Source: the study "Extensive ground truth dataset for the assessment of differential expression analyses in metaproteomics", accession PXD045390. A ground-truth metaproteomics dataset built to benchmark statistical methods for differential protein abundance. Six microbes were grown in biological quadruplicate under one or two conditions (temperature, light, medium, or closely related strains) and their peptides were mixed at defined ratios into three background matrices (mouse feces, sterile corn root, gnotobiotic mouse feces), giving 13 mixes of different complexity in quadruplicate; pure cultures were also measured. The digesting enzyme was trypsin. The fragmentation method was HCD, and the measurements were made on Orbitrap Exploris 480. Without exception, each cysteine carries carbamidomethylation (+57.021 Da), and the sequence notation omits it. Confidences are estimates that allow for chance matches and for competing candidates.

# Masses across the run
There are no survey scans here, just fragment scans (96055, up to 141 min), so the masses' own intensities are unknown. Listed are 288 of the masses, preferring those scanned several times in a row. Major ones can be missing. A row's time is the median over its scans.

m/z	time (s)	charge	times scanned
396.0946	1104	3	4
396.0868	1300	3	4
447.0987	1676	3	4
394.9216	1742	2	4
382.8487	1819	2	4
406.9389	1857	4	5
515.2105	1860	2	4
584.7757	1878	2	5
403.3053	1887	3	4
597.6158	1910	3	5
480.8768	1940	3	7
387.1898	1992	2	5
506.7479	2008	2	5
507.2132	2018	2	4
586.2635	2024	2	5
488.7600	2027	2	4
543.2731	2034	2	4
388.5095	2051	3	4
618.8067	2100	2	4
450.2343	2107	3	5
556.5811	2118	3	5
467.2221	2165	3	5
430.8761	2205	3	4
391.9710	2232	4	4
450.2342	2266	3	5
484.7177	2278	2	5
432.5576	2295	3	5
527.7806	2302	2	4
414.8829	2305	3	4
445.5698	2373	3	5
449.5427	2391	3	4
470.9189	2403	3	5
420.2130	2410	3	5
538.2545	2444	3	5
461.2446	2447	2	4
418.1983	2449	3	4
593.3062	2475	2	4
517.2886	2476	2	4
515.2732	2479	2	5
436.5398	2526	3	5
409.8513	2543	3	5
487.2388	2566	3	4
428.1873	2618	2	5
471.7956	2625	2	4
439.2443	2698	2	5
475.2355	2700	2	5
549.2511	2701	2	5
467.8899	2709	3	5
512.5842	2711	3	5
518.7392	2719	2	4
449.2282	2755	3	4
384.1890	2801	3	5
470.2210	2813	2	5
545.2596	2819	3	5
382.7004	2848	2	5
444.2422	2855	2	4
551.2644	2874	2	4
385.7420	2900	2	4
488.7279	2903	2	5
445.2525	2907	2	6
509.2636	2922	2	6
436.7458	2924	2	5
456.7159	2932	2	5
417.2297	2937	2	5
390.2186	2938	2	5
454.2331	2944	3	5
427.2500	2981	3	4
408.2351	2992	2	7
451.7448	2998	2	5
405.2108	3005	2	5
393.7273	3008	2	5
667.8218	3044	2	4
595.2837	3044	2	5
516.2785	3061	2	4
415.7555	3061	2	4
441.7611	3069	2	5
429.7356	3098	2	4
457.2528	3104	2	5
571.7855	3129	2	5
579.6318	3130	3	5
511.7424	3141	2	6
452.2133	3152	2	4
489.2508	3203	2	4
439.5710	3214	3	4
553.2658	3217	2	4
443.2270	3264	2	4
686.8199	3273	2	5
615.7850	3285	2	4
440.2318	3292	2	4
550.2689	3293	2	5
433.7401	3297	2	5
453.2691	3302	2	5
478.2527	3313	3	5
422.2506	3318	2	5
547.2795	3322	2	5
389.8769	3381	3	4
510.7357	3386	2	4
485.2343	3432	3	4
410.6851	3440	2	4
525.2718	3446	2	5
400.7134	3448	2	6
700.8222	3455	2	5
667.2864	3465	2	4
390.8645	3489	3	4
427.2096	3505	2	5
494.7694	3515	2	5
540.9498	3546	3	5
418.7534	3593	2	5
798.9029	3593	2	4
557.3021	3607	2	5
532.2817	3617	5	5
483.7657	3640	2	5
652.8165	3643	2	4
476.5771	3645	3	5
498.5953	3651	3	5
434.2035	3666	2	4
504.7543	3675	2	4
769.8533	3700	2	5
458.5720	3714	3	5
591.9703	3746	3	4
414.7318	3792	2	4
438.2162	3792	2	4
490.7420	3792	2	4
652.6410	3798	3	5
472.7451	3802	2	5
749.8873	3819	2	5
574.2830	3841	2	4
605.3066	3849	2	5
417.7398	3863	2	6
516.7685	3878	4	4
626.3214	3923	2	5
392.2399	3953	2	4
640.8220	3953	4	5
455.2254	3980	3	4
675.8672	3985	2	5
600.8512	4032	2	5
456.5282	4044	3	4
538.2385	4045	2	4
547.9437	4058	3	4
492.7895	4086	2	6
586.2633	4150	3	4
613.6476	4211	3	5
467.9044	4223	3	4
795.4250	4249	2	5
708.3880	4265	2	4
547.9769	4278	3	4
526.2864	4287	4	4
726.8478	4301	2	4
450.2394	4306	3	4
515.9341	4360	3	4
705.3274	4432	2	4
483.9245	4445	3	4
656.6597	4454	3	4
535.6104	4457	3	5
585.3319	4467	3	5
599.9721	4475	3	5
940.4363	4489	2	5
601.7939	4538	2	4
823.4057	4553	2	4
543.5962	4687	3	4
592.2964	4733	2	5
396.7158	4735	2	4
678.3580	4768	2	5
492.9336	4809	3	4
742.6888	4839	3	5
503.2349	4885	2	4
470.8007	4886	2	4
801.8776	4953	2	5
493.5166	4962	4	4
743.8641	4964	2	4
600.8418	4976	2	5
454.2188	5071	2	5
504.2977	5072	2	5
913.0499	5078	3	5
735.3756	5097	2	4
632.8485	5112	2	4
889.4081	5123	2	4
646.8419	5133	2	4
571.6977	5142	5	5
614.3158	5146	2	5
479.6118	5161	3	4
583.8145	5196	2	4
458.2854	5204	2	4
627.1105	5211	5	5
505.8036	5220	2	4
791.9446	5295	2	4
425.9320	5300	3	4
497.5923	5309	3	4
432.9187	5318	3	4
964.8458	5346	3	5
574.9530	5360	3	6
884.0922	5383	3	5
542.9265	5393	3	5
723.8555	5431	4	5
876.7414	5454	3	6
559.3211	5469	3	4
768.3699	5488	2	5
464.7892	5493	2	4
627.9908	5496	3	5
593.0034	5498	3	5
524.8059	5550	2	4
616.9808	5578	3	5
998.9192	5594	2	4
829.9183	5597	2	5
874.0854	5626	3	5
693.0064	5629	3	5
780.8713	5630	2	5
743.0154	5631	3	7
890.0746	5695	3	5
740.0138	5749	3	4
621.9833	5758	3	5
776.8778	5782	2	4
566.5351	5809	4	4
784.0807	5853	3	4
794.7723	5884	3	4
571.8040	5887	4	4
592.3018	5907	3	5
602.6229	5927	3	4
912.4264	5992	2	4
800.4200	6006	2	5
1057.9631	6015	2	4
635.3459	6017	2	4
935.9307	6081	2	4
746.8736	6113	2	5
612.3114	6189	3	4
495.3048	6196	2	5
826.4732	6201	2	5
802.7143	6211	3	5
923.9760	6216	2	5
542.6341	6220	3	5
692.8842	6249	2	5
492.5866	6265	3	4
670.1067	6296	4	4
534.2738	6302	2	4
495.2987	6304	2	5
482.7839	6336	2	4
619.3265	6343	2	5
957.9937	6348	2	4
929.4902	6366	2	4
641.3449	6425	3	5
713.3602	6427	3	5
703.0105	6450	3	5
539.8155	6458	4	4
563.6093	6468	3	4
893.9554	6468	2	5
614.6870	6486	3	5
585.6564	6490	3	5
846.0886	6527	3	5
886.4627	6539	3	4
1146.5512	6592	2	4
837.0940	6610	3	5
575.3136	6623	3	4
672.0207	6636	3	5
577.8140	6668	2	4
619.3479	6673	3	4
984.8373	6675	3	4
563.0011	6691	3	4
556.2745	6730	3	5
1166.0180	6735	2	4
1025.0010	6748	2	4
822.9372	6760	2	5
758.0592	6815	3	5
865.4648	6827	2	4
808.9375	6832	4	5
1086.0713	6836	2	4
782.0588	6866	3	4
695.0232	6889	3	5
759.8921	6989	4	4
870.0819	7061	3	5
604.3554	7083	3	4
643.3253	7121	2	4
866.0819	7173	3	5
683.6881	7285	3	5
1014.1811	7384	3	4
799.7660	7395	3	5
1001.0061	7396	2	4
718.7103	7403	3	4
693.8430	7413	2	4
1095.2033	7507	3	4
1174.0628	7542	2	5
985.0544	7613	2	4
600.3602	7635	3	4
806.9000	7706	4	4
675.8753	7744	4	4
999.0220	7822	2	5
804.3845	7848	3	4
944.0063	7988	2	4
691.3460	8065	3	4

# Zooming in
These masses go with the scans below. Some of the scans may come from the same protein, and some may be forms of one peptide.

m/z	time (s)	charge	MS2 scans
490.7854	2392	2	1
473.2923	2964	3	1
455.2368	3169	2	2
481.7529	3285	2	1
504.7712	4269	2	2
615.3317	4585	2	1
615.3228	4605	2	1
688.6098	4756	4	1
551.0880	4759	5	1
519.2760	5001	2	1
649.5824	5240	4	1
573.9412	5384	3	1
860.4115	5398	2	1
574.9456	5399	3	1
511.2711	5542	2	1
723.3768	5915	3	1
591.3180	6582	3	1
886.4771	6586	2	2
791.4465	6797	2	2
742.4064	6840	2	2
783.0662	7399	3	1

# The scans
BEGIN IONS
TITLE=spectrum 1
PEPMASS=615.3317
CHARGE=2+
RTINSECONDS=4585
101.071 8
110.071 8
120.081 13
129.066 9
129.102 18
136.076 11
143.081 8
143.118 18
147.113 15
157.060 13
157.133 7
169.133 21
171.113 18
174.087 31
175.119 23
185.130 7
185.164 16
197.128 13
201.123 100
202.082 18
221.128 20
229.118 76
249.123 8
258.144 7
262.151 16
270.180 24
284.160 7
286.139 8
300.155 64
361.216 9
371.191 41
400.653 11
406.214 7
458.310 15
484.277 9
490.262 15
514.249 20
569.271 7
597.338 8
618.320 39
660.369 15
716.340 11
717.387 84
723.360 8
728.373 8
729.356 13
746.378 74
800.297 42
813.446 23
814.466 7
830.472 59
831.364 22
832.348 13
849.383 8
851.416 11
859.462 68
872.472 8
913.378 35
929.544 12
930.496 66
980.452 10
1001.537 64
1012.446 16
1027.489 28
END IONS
Peak annotations:
* 175.12 = y1 +R
* 262.15 = y2 +S
* 361.22 = y3 +V
* 490.26 = y4 +E
* 618.32 = y5 +Q
* 746.38 = y6 +Q
* 859.46 = y7 +L
* 930.50 = y8 +A
* 1001.54 = y9 +A
* 229.12 = b2 +DI
* 300.16 = b3 +A
* 371.19 = b4 +A
* 484.28 = b5 +L
* 728.37 = y6-H2O
* 729.36 = y6-NH3
* 723.36 = b7-NH3
* 851.42 = b8-H2O
* 201.12 = a2
* 143.08 = AA internal
* 157.13 = IA-CO internal
* 185.13 = IA internal
* 101.07 = immonium Q
Top hit: DIAALQQEVSR
Confidence: 90%
Probably co-isolated: M[Oxidation]HAAGNSDLVIGSDGLIR/3 at m/z 614.64, with y4 458.31, y6 660.37, y7 717.39, b8 800.30, y8 830.47, b9 913.38, y9 929.54, b10 1012.45

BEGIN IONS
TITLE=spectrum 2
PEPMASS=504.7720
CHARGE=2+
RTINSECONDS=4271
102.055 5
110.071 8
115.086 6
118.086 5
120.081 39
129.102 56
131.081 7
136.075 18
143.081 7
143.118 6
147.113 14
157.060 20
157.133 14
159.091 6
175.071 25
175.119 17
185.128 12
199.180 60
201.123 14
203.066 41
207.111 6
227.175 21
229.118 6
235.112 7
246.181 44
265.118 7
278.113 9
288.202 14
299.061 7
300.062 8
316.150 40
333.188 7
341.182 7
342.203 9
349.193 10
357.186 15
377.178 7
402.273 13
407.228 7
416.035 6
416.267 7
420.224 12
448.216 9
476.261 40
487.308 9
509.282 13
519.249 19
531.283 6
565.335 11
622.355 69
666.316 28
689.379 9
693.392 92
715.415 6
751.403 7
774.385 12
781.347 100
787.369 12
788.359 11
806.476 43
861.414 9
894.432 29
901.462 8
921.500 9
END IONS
Peak annotations:
* 118.09 = y1 +V
* 246.18 = y2 +K
* 402.27 = y4 +GV
* 565.34 = y5 +Y
* 622.36 = y6 +G
* 693.39 = y7 +A
* 806.48 = y8 +L
* 921.50 = y9 +D
* 203.07 = b2 +SD
* 316.15 = b3 +L
* 175.07 = a2
* 278.11 = GYG internal
* 136.08 = immonium Y
Top hit: SDLAGYGVKV
Confidence: 99%

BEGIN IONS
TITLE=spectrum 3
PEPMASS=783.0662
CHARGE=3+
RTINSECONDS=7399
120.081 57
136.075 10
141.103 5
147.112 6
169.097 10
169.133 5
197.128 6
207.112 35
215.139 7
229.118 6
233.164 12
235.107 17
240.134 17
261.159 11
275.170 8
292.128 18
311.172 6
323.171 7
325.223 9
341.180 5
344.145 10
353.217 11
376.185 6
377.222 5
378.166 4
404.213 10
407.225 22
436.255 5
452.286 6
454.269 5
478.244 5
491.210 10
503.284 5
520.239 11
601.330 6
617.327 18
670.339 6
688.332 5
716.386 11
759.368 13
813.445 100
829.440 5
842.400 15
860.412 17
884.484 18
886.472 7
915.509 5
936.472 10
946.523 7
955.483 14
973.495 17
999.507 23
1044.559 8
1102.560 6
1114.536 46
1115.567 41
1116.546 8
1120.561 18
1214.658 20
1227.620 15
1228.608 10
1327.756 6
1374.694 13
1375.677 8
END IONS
Peak annotations:
* 147.11 = y1 +K
* 275.17 = y3 +GA
* 404.21 = y4 +E
* 503.28 = y5 +V
* 617.33 = y6 +N
* 716.39 = y7 +V
* 813.45 = y8 +P
* 407.23 = y8 2+
* 884.48 = y9 +A
* 999.51 = y10 +D
* 1114.54 = y11 +D
* 1227.62 = y12 +I
* 1374.69 = y13 +F
* 235.11 = b2 +SF
* 292.13 = b3 +G
* 520.24 = b5 +LD
* 688.33 = b7 +PA
* 759.37 = b8 +A
* 860.41 = b9 +T
* 973.50 = b10 +I
* 1120.56 = b11 +F
* 842.40 = b9-H2O
* 955.48 = b10-H2O
* 1102.56 = b11-H2O
* 207.11 = a2
* 169.13 = PV-CO internal
* 197.13 = PV internal
* 215.14 = TI internal
* 229.12 = LD internal
* 233.16 = IF-CO internal
* 261.16 = IF internal
* 311.17 = PVN internal
* 341.18 = PAAT internal
* 344.15 = IDD internal
* 376.19 = FID internal
* 491.21 = FIDD internal
* 601.33 = PAATIF internal
* 120.08 = immonium F
Top hit: SFGLDPAATIFIDDAPVNVEGAK
Confidence: 99%
Probably co-isolated: APAIVAEINALLDEK/2 at m/z 783.94, with b2 169.10, b3 240.13, b4 353.22, b5 452.29, y8 915.51, y9 1044.56, y11 1214.66

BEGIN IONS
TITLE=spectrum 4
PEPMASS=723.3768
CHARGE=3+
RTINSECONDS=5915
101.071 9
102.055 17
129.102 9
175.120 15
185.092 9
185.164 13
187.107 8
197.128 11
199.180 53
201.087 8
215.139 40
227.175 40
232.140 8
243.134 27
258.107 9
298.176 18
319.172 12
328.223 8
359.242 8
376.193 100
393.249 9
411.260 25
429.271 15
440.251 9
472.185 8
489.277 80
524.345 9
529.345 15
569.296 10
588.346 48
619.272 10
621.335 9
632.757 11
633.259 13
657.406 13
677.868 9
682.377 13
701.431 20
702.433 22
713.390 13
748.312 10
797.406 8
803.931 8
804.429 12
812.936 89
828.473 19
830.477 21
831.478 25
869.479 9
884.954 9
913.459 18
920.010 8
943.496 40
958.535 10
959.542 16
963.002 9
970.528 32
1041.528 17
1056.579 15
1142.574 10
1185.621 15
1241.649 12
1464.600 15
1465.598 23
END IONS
Peak annotations:
* 1041.53 = y10
* 1142.57 = y11 +T
* 1241.65 = y12 +V
* 621.34 = y12 2+
* 677.87 = y13 2+ +I
* 713.39 = y14 2+ +A
* 884.95 = y17 2+ +PDM
* 913.46 = y18 2+ +G
* 963.00 = y19 2+ +V
* 243.13 = b2 +EI
* 129.10 = y1-H2O
* 102.06 = a1
* 215.14 = a2
Top hit: EIVGPDMAIVTPGIRPDGSDK selected as M+1
Confidence: 90%

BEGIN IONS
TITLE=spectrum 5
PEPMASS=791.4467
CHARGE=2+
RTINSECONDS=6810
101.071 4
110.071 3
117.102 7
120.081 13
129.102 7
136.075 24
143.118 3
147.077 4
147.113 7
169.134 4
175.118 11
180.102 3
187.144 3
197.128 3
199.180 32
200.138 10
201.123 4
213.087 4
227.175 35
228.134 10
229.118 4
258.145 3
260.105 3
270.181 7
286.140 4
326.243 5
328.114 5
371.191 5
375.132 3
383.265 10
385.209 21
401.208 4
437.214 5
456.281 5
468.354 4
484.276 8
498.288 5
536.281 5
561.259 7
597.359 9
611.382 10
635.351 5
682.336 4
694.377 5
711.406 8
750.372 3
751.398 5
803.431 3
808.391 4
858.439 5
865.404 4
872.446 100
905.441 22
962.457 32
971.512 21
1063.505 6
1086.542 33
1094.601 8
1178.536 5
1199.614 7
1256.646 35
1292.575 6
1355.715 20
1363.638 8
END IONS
Peak annotations:
* 175.12 = y1 +R
* 561.26 = y5
* 872.45 = y8 +PTI
* 971.51 = y9 +V
* 1086.54 = y10 +D
* 1199.61 = y11 +L
* 1256.65 = y12 +G
* 1355.72 = y13 +V
* 227.18 = b2 +LI
* 326.24 = b3 +V
* 383.27 = b4 +G
* 199.18 = a2
* 169.13 = VP-CO internal
* 197.13 = VP internal
* 201.12 = LD-CO internal
* 229.12 = LD internal
* 270.18 = IVG internal
* 286.14 = GLD internal
* 371.19 = IGEA internal
* 385.21 = VGLD internal
Top hit: LIVGLDVPTIGEAER
Confidence: 99%
Probably co-isolated: QVILQEINAANDTPDDVVFDR/3 at m/z 791.40, with b2 228.13, y3 437.21, y4 536.28, y5 635.35, b6 711.41, y6 750.37, y7 865.40, y8 962.46, y9 1063.51, y10 1178.54, y11 1292.58

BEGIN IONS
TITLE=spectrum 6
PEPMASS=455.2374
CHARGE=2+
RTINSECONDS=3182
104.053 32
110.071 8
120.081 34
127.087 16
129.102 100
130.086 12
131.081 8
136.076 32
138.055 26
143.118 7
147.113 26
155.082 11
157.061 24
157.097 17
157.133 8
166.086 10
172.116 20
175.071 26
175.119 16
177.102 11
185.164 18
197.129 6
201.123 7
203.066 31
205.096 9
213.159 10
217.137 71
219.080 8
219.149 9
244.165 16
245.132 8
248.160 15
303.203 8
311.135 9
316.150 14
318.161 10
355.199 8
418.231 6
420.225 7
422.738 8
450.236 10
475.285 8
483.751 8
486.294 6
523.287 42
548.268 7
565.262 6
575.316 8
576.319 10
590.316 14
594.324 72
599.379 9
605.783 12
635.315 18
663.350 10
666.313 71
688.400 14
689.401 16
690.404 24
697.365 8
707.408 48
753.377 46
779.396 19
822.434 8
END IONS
Against scan 2, the neutral mass is about 99.07 Da lighter. Recurring here: scan 2's b2 and b3. Shifted by that mass: that scan's y2 to 147.11 (y1 here), y4 to 303.20 (y3 here), y6 to 523.29 (y5 here), y7 to 594.32 (y6 here), y8 to 707.41 (y7 here).
Peak annotations:
* 147.11 = y1 +K
* 303.20 = y3 +GV
* 523.29 = y5 +GY
* 594.32 = y6 +A
* 707.41 = y7 +L
* 822.43 = y8 +D
* 203.07 = b2 +SD
* 316.15 = b3 +L
* 129.10 = y1-H2O
* 130.09 = y1-NH3
* 175.07 = a2
* 136.08 = immonium Y
Top hit: SDLAGYGVK
Confidence: 99%
Probably co-isolated: MITDMATK/2 at m/z 455.72, with b2 245.13, y2 248.16, y4 450.24, y5 565.26, y6 666.31, y7 779.40

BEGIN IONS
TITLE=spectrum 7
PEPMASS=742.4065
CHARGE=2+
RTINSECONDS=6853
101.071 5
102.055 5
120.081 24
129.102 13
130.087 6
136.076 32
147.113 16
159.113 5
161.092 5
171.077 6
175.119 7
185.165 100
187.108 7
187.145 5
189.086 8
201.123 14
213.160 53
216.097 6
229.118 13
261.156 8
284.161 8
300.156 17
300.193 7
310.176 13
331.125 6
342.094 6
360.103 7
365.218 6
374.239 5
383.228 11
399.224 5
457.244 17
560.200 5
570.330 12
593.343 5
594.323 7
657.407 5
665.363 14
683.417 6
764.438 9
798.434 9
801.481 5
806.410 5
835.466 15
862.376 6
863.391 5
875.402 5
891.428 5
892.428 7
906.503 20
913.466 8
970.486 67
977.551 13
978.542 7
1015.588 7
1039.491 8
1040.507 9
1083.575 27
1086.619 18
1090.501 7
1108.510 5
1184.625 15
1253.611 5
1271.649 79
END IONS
Peak annotations:
* 147.11 = y1 +K
* 310.18 = y2 +Y
* 457.24 = y3 +F
* 570.33 = y4 +L
* 683.42 = y5 +I
* 798.43 = y6 +D
* 913.47 = y7 +D
* 970.49 = y8 +G
* 1083.58 = y9 +L
* 1184.63 = y10 +T
* 1271.65 = y11 +S
* 213.16 = b2 +LV
* 300.19 = b3 +S
* 129.10 = y1-H2O
* 130.09 = y1-NH3
* 383.23 = b4-H2O
* 185.17 = a2
* 159.11 = VS-CO internal
* 161.09 = ST-CO internal
* 171.08 = ST-H2O internal
* 187.11 = VS internal
* 189.09 = ST internal
* 201.12 = DI-CO internal
* 229.12 = DI internal
* 120.08 = immonium F
* 136.08 = immonium Y
Top hit: LVSTLGDDILFYK
Confidence: 50%
Lower-ranked matches: LVSTIGDDILFYK (50%)
Probably co-isolated: EDDFAAAVAGYLNK/2 at m/z 742.36, with y2 261.16, b3 360.10, y3 374.24, y5 594.32, y6 665.36, y8 835.47, y9 906.50

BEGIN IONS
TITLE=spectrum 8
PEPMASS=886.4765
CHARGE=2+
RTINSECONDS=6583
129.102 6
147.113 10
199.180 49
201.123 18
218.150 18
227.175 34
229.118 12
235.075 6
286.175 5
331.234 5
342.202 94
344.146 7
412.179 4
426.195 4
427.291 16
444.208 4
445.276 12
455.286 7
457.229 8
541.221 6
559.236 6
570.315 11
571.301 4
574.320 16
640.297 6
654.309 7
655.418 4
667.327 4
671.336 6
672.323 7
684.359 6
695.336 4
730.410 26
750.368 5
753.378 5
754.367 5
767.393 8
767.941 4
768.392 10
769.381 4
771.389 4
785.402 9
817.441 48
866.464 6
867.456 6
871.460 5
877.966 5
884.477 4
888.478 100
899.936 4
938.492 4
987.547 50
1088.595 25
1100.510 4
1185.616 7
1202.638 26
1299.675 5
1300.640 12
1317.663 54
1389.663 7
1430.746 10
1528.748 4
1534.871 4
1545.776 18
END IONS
Peak annotations:
* 147.11 = y1 +K
* 218.15 = y2 +A
* 331.23 = y3 +I
* 445.28 = y4 +N
* 574.32 = y5 +E
* 730.41 = y7 +GV
* 817.44 = y8 +S
* 888.48 = y9 +A
* 987.55 = y10 +V
* 1088.60 = y11 +T
* 1202.64 = y12 +N
* 1317.66 = y13 +D
* 1430.75 = y14 +I
* 1545.78 = y15 +D
* 227.18 = b2 +LL
* 342.20 = b3 +D
* 455.29 = b4 +I
* 570.32 = b5 +D
* 684.36 = b6 +N
* 785.40 = b7 +T
* 884.48 = b8 +V
* 129.10 = y1-H2O
* 201.12 = y2-NH3
* 1185.62 = y12-NH3
* 1300.64 = y13-NH3
* 1528.75 = y15-NH3
* 667.33 = b6-NH3
* 767.39 = b7-H2O
* 866.46 = b8-H2O
* 199.18 = a2
* 427.29 = a4
* 877.97 = precursor-NH3 2+
* 229.12 = LD internal
* 344.15 = DID internal
* 444.21 = IDNT internal
* 457.23 = LDID internal
Top hit: LLDIDNTVASGVENIAK
Confidence: 99%

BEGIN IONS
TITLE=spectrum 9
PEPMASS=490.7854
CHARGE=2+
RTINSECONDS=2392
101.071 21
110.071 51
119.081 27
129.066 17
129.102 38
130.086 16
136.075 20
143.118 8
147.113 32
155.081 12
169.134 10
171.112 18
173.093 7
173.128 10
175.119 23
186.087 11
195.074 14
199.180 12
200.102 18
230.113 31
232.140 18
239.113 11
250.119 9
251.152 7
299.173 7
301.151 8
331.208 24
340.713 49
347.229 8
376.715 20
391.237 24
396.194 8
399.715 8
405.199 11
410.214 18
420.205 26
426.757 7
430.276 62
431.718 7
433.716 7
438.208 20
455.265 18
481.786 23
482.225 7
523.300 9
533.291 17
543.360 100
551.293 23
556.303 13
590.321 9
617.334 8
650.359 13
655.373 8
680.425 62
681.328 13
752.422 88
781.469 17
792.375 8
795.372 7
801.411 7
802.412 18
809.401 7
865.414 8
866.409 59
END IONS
Peak annotations:
* 175.12 = y1 +R
* 232.14 = y2 +G
* 331.21 = y3 +V
* 430.28 = y4 +V
* 543.36 = y5 +L
* 680.43 = y6 +H
* 340.71 = y6 2+
* 781.47 = y7 +T
* 391.24 = y7 2+
* 426.76 = y8 2+ +A
* 455.27 = y9 2+ +G
* 129.07 = b2 +AG
* 200.10 = b3 +A
* 301.15 = b4 +T
* 438.21 = b5 +H
* 551.29 = b6 +L
* 650.36 = b7 +V
* 101.07 = a2
* 410.21 = a5
* 523.30 = a6
* 155.08 = AT-H2O internal
* 173.09 = AT internal
* 230.11 = GAT internal
* 239.11 = TH internal
* 251.15 = HL internal
* 110.07 = immonium H
Top hit: AGATHLVVGR
Confidence: 99%

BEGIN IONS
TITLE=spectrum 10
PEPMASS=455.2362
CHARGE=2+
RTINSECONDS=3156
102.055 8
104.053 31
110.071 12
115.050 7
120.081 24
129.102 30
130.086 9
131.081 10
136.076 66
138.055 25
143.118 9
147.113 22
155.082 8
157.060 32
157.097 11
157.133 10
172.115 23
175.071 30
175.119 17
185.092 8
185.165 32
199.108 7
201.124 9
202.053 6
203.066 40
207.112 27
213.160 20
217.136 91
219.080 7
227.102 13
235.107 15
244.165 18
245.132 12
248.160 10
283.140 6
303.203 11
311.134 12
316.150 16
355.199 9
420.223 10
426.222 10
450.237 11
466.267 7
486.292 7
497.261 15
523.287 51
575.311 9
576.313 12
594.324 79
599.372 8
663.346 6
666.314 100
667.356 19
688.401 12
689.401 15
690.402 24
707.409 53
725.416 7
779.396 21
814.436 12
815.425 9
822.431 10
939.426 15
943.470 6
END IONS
The same precursor as scan 6 and at about the same time. The peaks in common include that scan's b2, b3, y1, y3, y5, y6, y7 and y8.
Peak annotations:
* 147.11 = y1 +K
* 303.20 = y3 +GV
* 466.27 = y4 +Y
* 523.29 = y5 +G
* 594.32 = y6 +A
* 707.41 = y7 +L
* 822.43 = y8 +D
* 203.07 = b2 +SD
* 316.15 = b3 +L
* 129.10 = y1-H2O
* 130.09 = y1-NH3
* 175.07 = a2
* 136.08 = immonium Y
Top hit: SDLAGYGVK
Confidence: 99%
Probably co-isolated: YASPEFAVAHGGR/3 at m/z 454.56, with y1 175.12, b2 235.11, y4 426.22, y5 497.26, y8 814.44, y9 943.47

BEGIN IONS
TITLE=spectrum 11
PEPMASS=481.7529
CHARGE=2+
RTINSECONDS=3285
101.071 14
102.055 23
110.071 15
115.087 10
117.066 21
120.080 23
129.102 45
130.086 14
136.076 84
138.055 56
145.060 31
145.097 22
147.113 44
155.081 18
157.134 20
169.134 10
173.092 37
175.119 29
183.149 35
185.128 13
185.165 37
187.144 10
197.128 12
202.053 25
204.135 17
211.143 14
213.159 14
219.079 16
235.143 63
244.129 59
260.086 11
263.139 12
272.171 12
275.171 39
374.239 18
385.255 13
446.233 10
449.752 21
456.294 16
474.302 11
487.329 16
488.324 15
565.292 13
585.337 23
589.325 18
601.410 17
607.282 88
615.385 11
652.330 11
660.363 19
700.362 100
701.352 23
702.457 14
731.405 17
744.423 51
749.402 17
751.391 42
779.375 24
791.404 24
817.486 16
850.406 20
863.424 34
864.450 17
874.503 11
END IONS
Peak annotations:
* 175.12 = y1 +R
* 272.17 = y2 +P
* 385.26 = y3 +L
* 456.29 = y4 +A
* 585.34 = y5 +E
* 700.36 = y6 +D
* 863.42 = y7 +Y
* 263.14 = b2 +VY
* 235.14 = a2
* 102.06 = immonium E
* 136.08 = immonium Y
Top hit: VYDEALPR
Confidence: 98%

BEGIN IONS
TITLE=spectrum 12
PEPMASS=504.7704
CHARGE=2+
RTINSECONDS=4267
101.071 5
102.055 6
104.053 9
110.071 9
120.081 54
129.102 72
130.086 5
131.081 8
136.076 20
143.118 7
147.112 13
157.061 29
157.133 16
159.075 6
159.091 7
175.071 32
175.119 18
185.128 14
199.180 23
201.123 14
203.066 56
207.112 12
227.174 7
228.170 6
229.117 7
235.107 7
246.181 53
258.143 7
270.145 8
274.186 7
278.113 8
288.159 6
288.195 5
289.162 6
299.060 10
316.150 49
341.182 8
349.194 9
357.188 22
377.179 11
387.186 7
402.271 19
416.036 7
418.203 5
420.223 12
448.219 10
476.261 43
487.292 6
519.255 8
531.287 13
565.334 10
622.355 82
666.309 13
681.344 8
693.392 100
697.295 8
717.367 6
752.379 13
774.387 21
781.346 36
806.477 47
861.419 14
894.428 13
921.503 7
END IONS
Same precursor as scan 2 and at about the same time. Shared peaks include scan 2's b3, y2, y4, y5, y6, y7, y8 and y9.
Peak annotations:
* 246.18 = y2 +KV
* 402.27 = y4 +GV
* 565.33 = y5 +Y
* 622.36 = y6 +G
* 693.39 = y7 +A
* 806.48 = y8 +L
* 921.50 = y9 +D
* 203.07 = b2 +SD
* 316.15 = b3 +L
* 387.19 = b4 +A
* 228.17 = y2-H2O
* 175.07 = a2
* 157.13 = LA-CO internal
* 185.13 = LA internal
* 201.12 = DL-CO internal
* 229.12 = DL internal
* 278.11 = GYG internal
* 377.18 = GYGV internal
* 136.08 = immonium Y
Top hit: SDLAGYGVKV
Confidence: 99%
Probably co-isolated: FSGWLENR/2 at m/z 504.75, with y1 175.12, b2 235.11, y2 289.16, y3 418.20, y4 531.29, y5 717.37, y6 774.39, y7 861.42

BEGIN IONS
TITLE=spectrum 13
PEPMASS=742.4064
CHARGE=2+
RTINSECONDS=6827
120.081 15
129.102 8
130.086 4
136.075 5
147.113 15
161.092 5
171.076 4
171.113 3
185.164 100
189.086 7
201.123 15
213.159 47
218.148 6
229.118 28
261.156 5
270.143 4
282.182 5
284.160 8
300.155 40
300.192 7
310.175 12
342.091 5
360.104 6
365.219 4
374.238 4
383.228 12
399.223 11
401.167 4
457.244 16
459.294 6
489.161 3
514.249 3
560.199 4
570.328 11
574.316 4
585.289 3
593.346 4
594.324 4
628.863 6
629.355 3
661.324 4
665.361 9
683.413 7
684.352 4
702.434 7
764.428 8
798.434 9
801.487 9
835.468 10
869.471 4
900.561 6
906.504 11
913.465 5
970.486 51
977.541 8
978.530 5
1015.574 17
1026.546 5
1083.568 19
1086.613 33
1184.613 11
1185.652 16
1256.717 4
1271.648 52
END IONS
Peak annotations:
* 147.11 = y1 +K
* 310.18 = y2 +Y
* 457.24 = y3 +F
* 570.33 = y4 +L
* 683.41 = y5 +I
* 798.43 = y6 +D
* 913.47 = y7 +D
* 970.49 = y8 +G
* 1083.57 = y9 +L
* 1184.61 = y10 +T
* 1271.65 = y11 +S
* 213.16 = b2 +LV
* 300.19 = b3 +S
* 129.10 = y1-H2O
* 130.09 = y1-NH3
* 282.18 = b3-H2O
* 383.23 = b4-H2O
* 185.16 = a2
* 161.09 = ST-CO internal
* 171.08 = ST-H2O internal
* 171.11 = LG internal
* 189.09 = ST internal
* 201.12 = DI-CO internal
* 229.12 = DI internal
* 401.17 = LGDD internal
* 120.08 = immonium F
* 136.08 = immonium Y
Top hit: LVSTLGDDILFYK
Confidence: 50%
Lower-ranked matches: LVSTIGDDILFYK (50%)
Probably co-isolated: EDDFAAAVAGYLNK/2 at m/z 742.36, with y2 261.16, b3 360.10, y3 374.24, y5 594.32, y6 665.36, y7 764.43, y8 835.47, y9 906.50, y10 977.54

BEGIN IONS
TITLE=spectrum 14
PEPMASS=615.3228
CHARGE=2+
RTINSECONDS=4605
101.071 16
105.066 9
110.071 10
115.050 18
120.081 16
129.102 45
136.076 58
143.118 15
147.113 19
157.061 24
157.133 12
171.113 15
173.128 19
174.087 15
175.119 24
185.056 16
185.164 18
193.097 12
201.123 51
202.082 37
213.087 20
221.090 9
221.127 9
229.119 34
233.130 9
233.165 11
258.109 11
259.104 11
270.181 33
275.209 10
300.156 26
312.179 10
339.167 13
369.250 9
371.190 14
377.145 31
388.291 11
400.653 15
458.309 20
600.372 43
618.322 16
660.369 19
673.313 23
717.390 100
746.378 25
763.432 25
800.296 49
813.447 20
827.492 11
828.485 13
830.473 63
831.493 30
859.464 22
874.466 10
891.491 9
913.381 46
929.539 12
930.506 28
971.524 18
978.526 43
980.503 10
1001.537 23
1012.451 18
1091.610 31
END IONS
The same precursor as scan 1 and at about the same time. Shared peaks include that scan's b3, b4, y1, y5, y6, y7, y8 and y9.
Peak annotations:
* 175.12 = y1 +R
* 618.32 = y5
* 746.38 = y6 +Q
* 859.46 = y7 +L
* 930.51 = y8 +A
* 1001.54 = y9 +A
* 229.12 = b2 +DI
* 300.16 = b3 +A
* 371.19 = b4 +A
* 201.12 = a2
* 101.07 = immonium Q
Top hit: DIAALQQEVSR
Confidence: 90%
Probably co-isolated: SNGYETVLSQYPDLKK/3 at m/z 614.65, with y1 147.11, b2 202.08, b3 259.10, y2 275.21, y3 388.29, y5 600.37, y6 763.43, y7 891.49, y8 978.53, y9 1091.61

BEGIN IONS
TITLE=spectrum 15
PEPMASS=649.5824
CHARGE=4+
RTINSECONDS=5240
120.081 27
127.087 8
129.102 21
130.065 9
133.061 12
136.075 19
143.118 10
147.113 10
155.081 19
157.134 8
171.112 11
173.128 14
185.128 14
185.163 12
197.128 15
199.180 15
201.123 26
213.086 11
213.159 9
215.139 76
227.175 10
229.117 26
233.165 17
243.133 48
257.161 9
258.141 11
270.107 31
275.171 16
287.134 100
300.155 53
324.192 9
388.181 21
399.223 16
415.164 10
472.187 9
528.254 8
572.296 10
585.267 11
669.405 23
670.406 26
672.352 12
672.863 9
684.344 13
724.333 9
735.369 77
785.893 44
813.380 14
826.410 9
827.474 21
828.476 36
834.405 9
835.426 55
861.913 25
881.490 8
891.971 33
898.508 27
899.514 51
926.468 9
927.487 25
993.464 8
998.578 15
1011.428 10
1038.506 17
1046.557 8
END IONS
Peak annotations:
* 147.11 = y1 +K
* 275.17 = y2 +Q
* 735.37 = y14 2+
* 785.89 = y15 2+ +T
* 835.43 = y16 2+ +V
* 891.97 = y17 2+ +I
* 927.49 = y18 2+ +A
* 243.13 = b2 +EI
* 399.22 = b4 +VG
* 813.38 = b8
* 926.47 = b9 +I
* 129.10 = y1-H2O
* 257.16 = y2-H2O
* 258.14 = y2-NH3
* 324.19 = b3-H2O
* 724.33 = b7-H2O
* 215.14 = a2
* 270.11 = GPD internal
* 388.18 = GSDK internal
* 415.16 = PDMA internal
Top hit: EIVGPDMAIVTPGIRPDGSDKGDQK
Confidence: 90%

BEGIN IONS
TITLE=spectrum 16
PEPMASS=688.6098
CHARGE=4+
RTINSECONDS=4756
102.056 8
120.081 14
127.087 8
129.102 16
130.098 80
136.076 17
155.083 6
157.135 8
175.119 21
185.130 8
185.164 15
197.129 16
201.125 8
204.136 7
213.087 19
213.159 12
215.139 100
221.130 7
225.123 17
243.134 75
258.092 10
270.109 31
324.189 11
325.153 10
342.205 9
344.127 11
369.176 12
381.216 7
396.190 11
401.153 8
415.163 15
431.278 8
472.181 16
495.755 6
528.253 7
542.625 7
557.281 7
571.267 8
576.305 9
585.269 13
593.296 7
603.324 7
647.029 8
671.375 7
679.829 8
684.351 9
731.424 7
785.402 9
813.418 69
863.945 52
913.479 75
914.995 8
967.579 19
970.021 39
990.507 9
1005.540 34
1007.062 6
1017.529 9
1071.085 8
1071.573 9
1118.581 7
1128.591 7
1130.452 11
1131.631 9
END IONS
Compared with scan 15, the neutral mass is about 156.11 Da heavier. Recurring here: scan 15's b2. Shifted by that mass, divided by the ion's charge: scan 15's y2 to 431.28 (y3 here), y14 2+ to 813.42 (y15 2+ here), y15 2+ to 863.95 (y16 2+ here), y16 2+ to 913.48 (y17 2+ here), y17 2+ to 970.02 (y18 2+ here).
Peak annotations:
* 175.12 = y1 +R
* 431.28 = y3 +QK
* 603.32 = y5 +GD
* 731.42 = y6 +K
* 990.51 = y9 +GSD
* 495.76 = y9 2+
* 369.18 = y10 3+ +D
* 679.83 = y12 2+ +RP
* 813.42 = y15 2+ +PGI
* 542.63 = y15 3+
* 863.95 = y16 2+ +T
* 576.31 = y16 3+
* 913.48 = y17 2+ +V
* 970.02 = y18 2+ +I
* 647.03 = y18 3+
* 1005.54 = y19 2+ +A
* 1071.09 = y20 2+ +M
* 1128.59 = y21 2+ +D
* 243.13 = b2 +EI
* 342.21 = b3 +V
* 225.12 = b2-H2O
* 324.19 = b3-H2O
* 381.22 = b4-H2O
* 593.30 = b6-H2O
* 102.06 = a1
* 215.14 = a2
* 684.35 = precursor-NH3 4+
* 127.09 = GP-CO internal
* 155.08 = GP internal
* 157.14 = AI-CO internal
* 185.13 = AI internal
* 185.16 = IV-CO internal
* 201.13 = VT internal
* 213.09 = PD internal
* 213.16 = IV internal
* 270.11 = GPD internal
* 344.13 = PDM internal
* 401.15 = GPDM internal
* 528.25 = PDMAI internal
Top hit: EIVGPDMAIVTPGIRPDGSDKGDQKR
Confidence: 99%

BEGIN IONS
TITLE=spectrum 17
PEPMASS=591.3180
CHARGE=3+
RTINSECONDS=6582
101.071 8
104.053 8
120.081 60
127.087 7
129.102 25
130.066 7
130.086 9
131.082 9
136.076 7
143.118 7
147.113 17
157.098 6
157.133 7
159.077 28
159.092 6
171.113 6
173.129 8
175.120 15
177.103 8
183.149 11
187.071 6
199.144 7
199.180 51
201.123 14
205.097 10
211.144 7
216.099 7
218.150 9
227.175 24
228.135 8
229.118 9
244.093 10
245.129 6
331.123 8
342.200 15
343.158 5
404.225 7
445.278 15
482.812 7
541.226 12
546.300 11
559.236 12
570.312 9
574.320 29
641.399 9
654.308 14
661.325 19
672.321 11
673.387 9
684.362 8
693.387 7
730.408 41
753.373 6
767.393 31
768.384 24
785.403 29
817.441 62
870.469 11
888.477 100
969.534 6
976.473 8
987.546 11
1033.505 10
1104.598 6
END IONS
The same neutral mass as scan 8, in a different charge state and at about the same time. Shared peaks include that scan's y1, y2, y4, y5, y7, y8, y9 and y10.
Peak annotations:
* 147.11 = y1 +K
* 218.15 = y2 +A
* 445.28 = y4 +NI
* 574.32 = y5 +E
* 673.39 = y6 +V
* 730.41 = y7 +G
* 817.44 = y8 +S
* 888.48 = y9 +A
* 987.55 = y10 +V
* 227.18 = b2 +LL
* 342.20 = b3 +D
* 570.31 = b5 +ID
* 684.36 = b6 +N
* 785.40 = b7 +T
* 129.10 = y1-H2O
* 130.09 = y1-NH3
* 201.12 = y2-NH3
* 870.47 = y9-H2O
* 969.53 = y10-H2O
* 767.39 = b7-H2O
* 768.38 = b7-NH3
* 199.18 = a2
* 131.08 = AS-CO internal
* 143.12 = VA-CO internal
* 157.10 = GV internal
* 159.08 = AS internal
* 171.11 = VA internal
* 216.10 = NT internal
* 228.14 = NI internal
* 229.12 = LD internal
* 244.09 = EN internal
* 331.12 = DNT internal
* 343.16 = IDN internal
Top hit: LLDIDNTVASGVENIAK
Confidence: 99%

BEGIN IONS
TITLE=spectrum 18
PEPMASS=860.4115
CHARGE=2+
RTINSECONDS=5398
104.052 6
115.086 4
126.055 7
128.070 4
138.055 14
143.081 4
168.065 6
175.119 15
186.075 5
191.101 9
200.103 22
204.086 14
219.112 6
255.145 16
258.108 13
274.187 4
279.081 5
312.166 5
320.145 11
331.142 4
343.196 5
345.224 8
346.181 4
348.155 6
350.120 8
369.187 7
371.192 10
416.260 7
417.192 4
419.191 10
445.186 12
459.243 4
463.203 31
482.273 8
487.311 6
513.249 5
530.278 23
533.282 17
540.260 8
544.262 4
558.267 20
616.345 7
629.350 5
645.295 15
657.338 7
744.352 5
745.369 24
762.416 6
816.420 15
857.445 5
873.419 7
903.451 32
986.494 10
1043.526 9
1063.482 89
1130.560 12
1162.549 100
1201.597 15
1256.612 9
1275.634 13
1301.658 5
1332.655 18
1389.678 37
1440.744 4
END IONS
Peak annotations:
* 175.12 = y1 +R
* 274.19 = y2 +V
* 345.22 = y3 +A
* 416.26 = y4 +A
* 616.35 = y6 +EA
* 816.42 = y8 +AE
* 903.45 = y9 +S
* 1063.48 = y10 +C
* 1162.55 = y11 +V
* 1275.63 = y12 +I
* 1332.66 = y13 +G
* 1389.68 = y14 +G
* 143.08 = b2 +AA
* 200.10 = b3 +G
* 331.14 = b4 +M
* 445.19 = b6 +GG
* 558.27 = b7 +I
* 657.34 = b8 +V
* 540.26 = b7-H2O
* 115.09 = a2
* 417.19 = a6
* 530.28 = a7
* 104.05 = immonium M
Top hit: AAGMGGIVCSAEEAAAVR
Confidence: 99%

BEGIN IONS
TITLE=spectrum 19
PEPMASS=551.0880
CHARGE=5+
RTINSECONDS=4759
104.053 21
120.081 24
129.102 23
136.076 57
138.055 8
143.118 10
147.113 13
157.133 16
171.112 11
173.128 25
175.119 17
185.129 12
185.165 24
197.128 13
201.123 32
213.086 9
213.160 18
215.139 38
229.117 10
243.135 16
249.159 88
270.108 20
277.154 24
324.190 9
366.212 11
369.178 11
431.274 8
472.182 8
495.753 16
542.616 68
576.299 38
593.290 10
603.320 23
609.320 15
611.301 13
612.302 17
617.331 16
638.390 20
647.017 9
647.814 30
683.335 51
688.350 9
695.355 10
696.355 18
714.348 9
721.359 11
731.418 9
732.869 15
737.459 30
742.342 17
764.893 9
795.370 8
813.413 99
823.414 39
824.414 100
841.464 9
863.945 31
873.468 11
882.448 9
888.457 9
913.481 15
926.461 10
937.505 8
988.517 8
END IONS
Same neutral mass as scan 16, in a different charge state and at about the same time. The peaks in common include scan 16's y9 2+, y10 3+, y15 2+, y15 3+, y16 2+, y16 3+, y17 2+ and y18 3+.
Peak annotations:
* 175.12 = y1 +R
* 431.27 = y3 +QK
* 603.32 = y5 +GD
* 731.42 = y6 +K
* 366.21 = y6 2+
* 495.75 = y9 2+ +GSD
* 369.18 = y10 3+ +D
* 764.89 = y14 2+
* 813.41 = y15 2+ +P
* 542.62 = y15 3+
* 863.95 = y16 2+ +T
* 576.30 = y16 3+
* 913.48 = y17 2+ +V
* 609.32 = y17 3+
* 647.02 = y18 3+ +I
* 243.14 = b2 +EI
* 611.30 = b6
* 742.34 = b7 +M
* 926.46 = b9 +AI
* 324.19 = b3-H2O
* 593.29 = b6-H2O
* 795.37 = b8-H2O
* 215.14 = a2
* 714.35 = a7
* 270.11 = GPD internal
* 104.05 = immonium M
Top hit: EIVGPDMAIVTPGIRPDGSDKGDQKR
Confidence: 99%

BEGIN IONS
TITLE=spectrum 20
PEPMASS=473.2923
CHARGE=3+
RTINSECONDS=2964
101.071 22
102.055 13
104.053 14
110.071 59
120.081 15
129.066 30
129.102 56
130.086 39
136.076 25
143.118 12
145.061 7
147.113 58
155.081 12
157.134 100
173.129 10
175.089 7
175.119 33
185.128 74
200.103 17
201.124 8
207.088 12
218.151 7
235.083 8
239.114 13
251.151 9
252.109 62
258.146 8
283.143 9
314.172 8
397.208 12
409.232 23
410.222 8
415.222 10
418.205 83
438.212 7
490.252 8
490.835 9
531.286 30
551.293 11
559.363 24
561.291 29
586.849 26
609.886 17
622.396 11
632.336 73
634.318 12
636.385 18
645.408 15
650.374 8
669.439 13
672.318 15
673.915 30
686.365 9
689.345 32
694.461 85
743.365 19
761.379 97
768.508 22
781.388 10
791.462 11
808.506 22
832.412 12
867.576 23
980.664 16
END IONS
Relative to scan 9, the neutral mass is about 437.30 Da heavier. Recurring here: that scan's b2, b3, b5 and b6. Shifted by that mass, divided by the ion's charge: that scan's y2 to 669.44 (y6 here), y3 to 768.51 (y7 here), y4 to 867.58 (y8 here), y5 to 980.66 (y9 here), y6 2+ to 559.36 (y10 2+ here).
Peak annotations:
* 147.11 = y1 +K
* 669.44 = y6
* 768.51 = y7 +V
* 867.58 = y8 +V
* 980.66 = y9 +L
* 490.84 = y9 2+
* 559.36 = y10 2+ +H
* 609.89 = y11 2+ +T
* 645.41 = y12 2+ +A
* 673.92 = y13 2+ +G
* 129.07 = b2 +AG
* 200.10 = b3 +A
* 438.21 = b5 +TH
* 551.29 = b6 +L
* 586.85 = b12 2+
* 636.39 = b13 2+ +V
* 129.10 = y1-H2O
* 130.09 = y1-NH3
* 283.14 = b4-H2O
* 101.07 = a2
* 110.07 = immonium H
Top hit: AGATHLVVGRPIVK
Confidence: 99%
Probably co-isolated: SGLQADLDK/2 at m/z 473.75, with b2 145.06, b3 258.15, y4 490.25, y5 561.29, y6 689.35

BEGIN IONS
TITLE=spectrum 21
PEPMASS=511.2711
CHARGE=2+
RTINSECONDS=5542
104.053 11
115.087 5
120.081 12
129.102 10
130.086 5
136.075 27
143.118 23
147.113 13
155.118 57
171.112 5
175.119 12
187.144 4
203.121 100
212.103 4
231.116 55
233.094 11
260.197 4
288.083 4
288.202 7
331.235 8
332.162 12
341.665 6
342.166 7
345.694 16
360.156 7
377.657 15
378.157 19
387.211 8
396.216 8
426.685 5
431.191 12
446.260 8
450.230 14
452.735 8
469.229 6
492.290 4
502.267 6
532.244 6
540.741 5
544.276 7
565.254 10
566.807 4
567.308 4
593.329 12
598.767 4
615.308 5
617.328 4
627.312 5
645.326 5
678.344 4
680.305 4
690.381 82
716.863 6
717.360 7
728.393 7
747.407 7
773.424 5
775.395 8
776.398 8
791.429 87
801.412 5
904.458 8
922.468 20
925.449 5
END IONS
Peak annotations:
* 147.11 = y1 +K
* 260.20 = y2 +L
* 331.24 = y3 +A
* 446.26 = y4 +D
* 593.33 = y5 +F
* 690.38 = y6 +P
* 345.69 = y6 2+
* 791.43 = y7 +T
* 396.22 = y7 2+
* 922.47 = y8 +M
* 231.12 = b2 +VM
* 332.16 = b3 +T
* 129.10 = y1-H2O
* 130.09 = y1-NH3
* 773.42 = y7-H2O
* 387.21 = y7-H2O 2+
* 904.46 = y8-H2O
* 452.74 = y8-H2O 2+
* 203.12 = a2
* 502.27 = precursor-H2O 2+
* 233.09 = MT internal
* 360.16 = PFD internal
* 431.19 = PFDA internal
* 544.28 = PFDAL internal
* 104.05 = immonium M
* 120.08 = immonium F
Top hit: VMTPFDALK
Confidence: 99%

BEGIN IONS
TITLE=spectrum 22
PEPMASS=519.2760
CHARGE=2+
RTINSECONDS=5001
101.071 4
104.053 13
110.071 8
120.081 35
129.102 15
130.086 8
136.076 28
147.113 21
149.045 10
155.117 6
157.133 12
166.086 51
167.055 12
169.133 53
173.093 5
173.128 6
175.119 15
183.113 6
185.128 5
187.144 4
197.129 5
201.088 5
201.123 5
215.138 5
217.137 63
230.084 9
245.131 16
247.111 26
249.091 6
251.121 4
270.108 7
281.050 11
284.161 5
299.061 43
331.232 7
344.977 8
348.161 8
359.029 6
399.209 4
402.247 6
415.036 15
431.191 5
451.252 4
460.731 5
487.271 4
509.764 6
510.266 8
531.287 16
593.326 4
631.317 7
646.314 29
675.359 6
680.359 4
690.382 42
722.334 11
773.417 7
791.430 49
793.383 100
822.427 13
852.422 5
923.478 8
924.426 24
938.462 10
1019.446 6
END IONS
Compared with scan 21, this peptide measures about 16.01 Da heavier. Shared peaks include that scan's y1, y3, y5, y6 and y7. Moved by the same mass: that scan's y8 to 938.46.
Peak annotations:
* 147.11 = y1 +K
* 331.23 = y3 +AL
* 593.33 = y5 +FD
* 690.38 = y6 +P
* 791.43 = y7 +T
* 938.46 = y8 +M[Oxidation]
* 247.11 = b2 +VM[Oxidation]
* 348.16 = b3 +T
* 129.10 = y1-H2O
* 130.09 = y1-NH3
* 773.42 = y7-H2O
* 460.73 = y8-H2O 2+
* 183.11 = b2-CH4SO
* 284.16 = b3-CH4SO
* 487.27 = precursor-CH4SO 2+
* 510.27 = precursor-H2O 2+
* 431.19 = PFDA internal
* 104.05 = immonium M
* 120.08 = immonium F
Top hit: VM[Oxidation]TPFDALK
Confidence: 90%

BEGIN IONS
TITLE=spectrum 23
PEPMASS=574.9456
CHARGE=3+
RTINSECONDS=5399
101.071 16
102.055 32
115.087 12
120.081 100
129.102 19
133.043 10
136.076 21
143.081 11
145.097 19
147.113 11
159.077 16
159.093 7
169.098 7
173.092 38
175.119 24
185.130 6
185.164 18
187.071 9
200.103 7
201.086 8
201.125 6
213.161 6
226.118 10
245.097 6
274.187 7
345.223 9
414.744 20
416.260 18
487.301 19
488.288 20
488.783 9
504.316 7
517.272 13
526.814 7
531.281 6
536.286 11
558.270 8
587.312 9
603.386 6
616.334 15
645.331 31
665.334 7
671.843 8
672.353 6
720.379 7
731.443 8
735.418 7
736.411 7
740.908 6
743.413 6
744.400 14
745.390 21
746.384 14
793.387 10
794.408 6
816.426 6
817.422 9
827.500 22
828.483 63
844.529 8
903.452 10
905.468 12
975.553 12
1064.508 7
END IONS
Peak annotations:
* 175.12 = y1 +R
* 274.19 = y2 +V
* 345.22 = y3 +A
* 416.26 = y4 +A
* 487.30 = y5 +A
* 745.39 = y7 +EE
* 816.43 = y8 +A
* 903.45 = y9 +S
* 143.08 = b2 +AA
* 200.10 = b3 +G
* 558.27 = b7
* 115.09 = a2
* 102.06 = immonium E
* 133.04 = immonium C(cam)
Top hit: AAGMGGIVCSAEEAAAVR selected as M+3
Confidence: 99%

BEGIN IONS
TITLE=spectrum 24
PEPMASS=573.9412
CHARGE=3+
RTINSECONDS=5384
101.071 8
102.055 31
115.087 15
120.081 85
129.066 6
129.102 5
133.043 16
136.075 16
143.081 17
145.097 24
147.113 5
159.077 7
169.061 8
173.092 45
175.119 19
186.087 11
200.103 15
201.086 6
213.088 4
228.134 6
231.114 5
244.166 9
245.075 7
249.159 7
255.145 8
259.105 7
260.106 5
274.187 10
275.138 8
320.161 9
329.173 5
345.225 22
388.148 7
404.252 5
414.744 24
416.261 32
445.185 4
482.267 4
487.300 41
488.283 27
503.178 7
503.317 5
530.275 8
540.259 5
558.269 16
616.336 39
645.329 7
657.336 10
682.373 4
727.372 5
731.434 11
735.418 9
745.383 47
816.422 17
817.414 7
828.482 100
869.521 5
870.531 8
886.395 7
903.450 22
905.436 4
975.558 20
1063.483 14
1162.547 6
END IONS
The same neutral mass as scan 18, in a different charge state and at about the same time. The peaks in common include that scan's y2, y3, y4, y6, y8, y9, y10 and y11.
Peak annotations:
* 175.12 = y1 +R
* 274.19 = y2 +V
* 345.23 = y3 +A
* 416.26 = y4 +A
* 487.30 = y5 +A
* 616.34 = y6 +E
* 745.38 = y7 +E
* 816.42 = y8 +A
* 903.45 = y9 +S
* 1063.48 = y10 +C
* 1162.55 = y11 +V
* 143.08 = b2 +AA
* 200.10 = b3 +G
* 445.19 = b6 +MGG
* 558.27 = b7 +I
* 657.34 = b8 +V
* 727.37 = y7-H2O
* 540.26 = b7-H2O
* 886.40 = b10-H2O
* 115.09 = a2
* 530.28 = a7
* 228.13 = GGI internal
* 260.11 = AGM internal
* 102.06 = immonium E
* 133.04 = immonium C(cam)
Top hit: AAGMGGIVCSAEEAAAVR
Confidence: 99%
Probably co-isolated: TAFPDIVTGVK/2 at m/z 574.32, with y1 147.11, b2 173.09, b3 320.16, y4 404.25, y5 503.32, y7 731.43, y8 828.48

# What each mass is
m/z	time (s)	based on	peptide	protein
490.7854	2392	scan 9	AGATHLVVGR	pyrF
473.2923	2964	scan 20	AGATHLVVGRPIVK	pyrF
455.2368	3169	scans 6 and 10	SDLAGYGVK	HAD family phosphatase (Q1MKD1)
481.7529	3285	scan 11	VYDEALPR	DUF883 family protein (Q1MCH4)
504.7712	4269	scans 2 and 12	SDLAGYGVKV	HAD family phosphatase (Q1MKD1)
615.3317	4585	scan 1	DIAALQQEVSR	DUF883 family protein (Q1MCH4)
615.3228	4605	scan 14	DIAALQQEVSR	DUF883 family protein (Q1MCH4)
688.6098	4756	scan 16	EIVGPDMAIVTPGIRPDGSDKGDQKR	pyrF
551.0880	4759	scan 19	EIVGPDMAIVTPGIRPDGSDKGDQKR	pyrF
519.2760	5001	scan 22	VM[Oxidation]TPFDALK	pyrF
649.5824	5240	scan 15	EIVGPDMAIVTPGIRPDGSDKGDQK	pyrF
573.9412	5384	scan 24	AAGMGGIVCSAEEAAAVR	pyrF
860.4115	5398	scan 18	AAGMGGIVCSAEEAAAVR	pyrF
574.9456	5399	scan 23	AAGMGGIVCSAEEAAAVR selected as M+3	pyrF
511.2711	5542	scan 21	VMTPFDALK	pyrF
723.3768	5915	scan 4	EIVGPDMAIVTPGIRPDGSDK selected as M+1	pyrF
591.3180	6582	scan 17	LLDIDNTVASGVENIAK	pyrF
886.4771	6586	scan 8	LLDIDNTVASGVENIAK	pyrF
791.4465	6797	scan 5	LIVGLDVPTIGEAER	pyrF
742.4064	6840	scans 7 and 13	LVSTLGDDILFYK (I or L uncertain)	pyrF
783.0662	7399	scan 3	SFGLDPAATIFIDDAPVNVEGAK	HAD family phosphatase (Q1MKD1)

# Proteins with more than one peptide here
- Scans 1, 11 and 14: 2 peptides of DUF883 family protein (RL3867, Q1MCH4, Rhizobium johnstonii). These scans cover residues 15-25 and 48-55 of its 112 residues.
- Scans 2, 3, 6, 10 and 12: 3 peptides of HAD family phosphatase (RL1077, Q1MKD1, Rhizobium johnstonii). These scans cover residues 156-178 and 195-204 of its 204 residues.
- Scans 4, 5, 7, 8, 9, 13, 15, 16, 17, 18, 19, 20, 21, 22, 23 and 24: 10 peptides of Orotidine 5'-phosphate decarboxylase (pyrF, Q1MMI1, Rhizobium johnstonii). These scans cover residues 7-34, 64-80 and 145-211 of its 235 residues.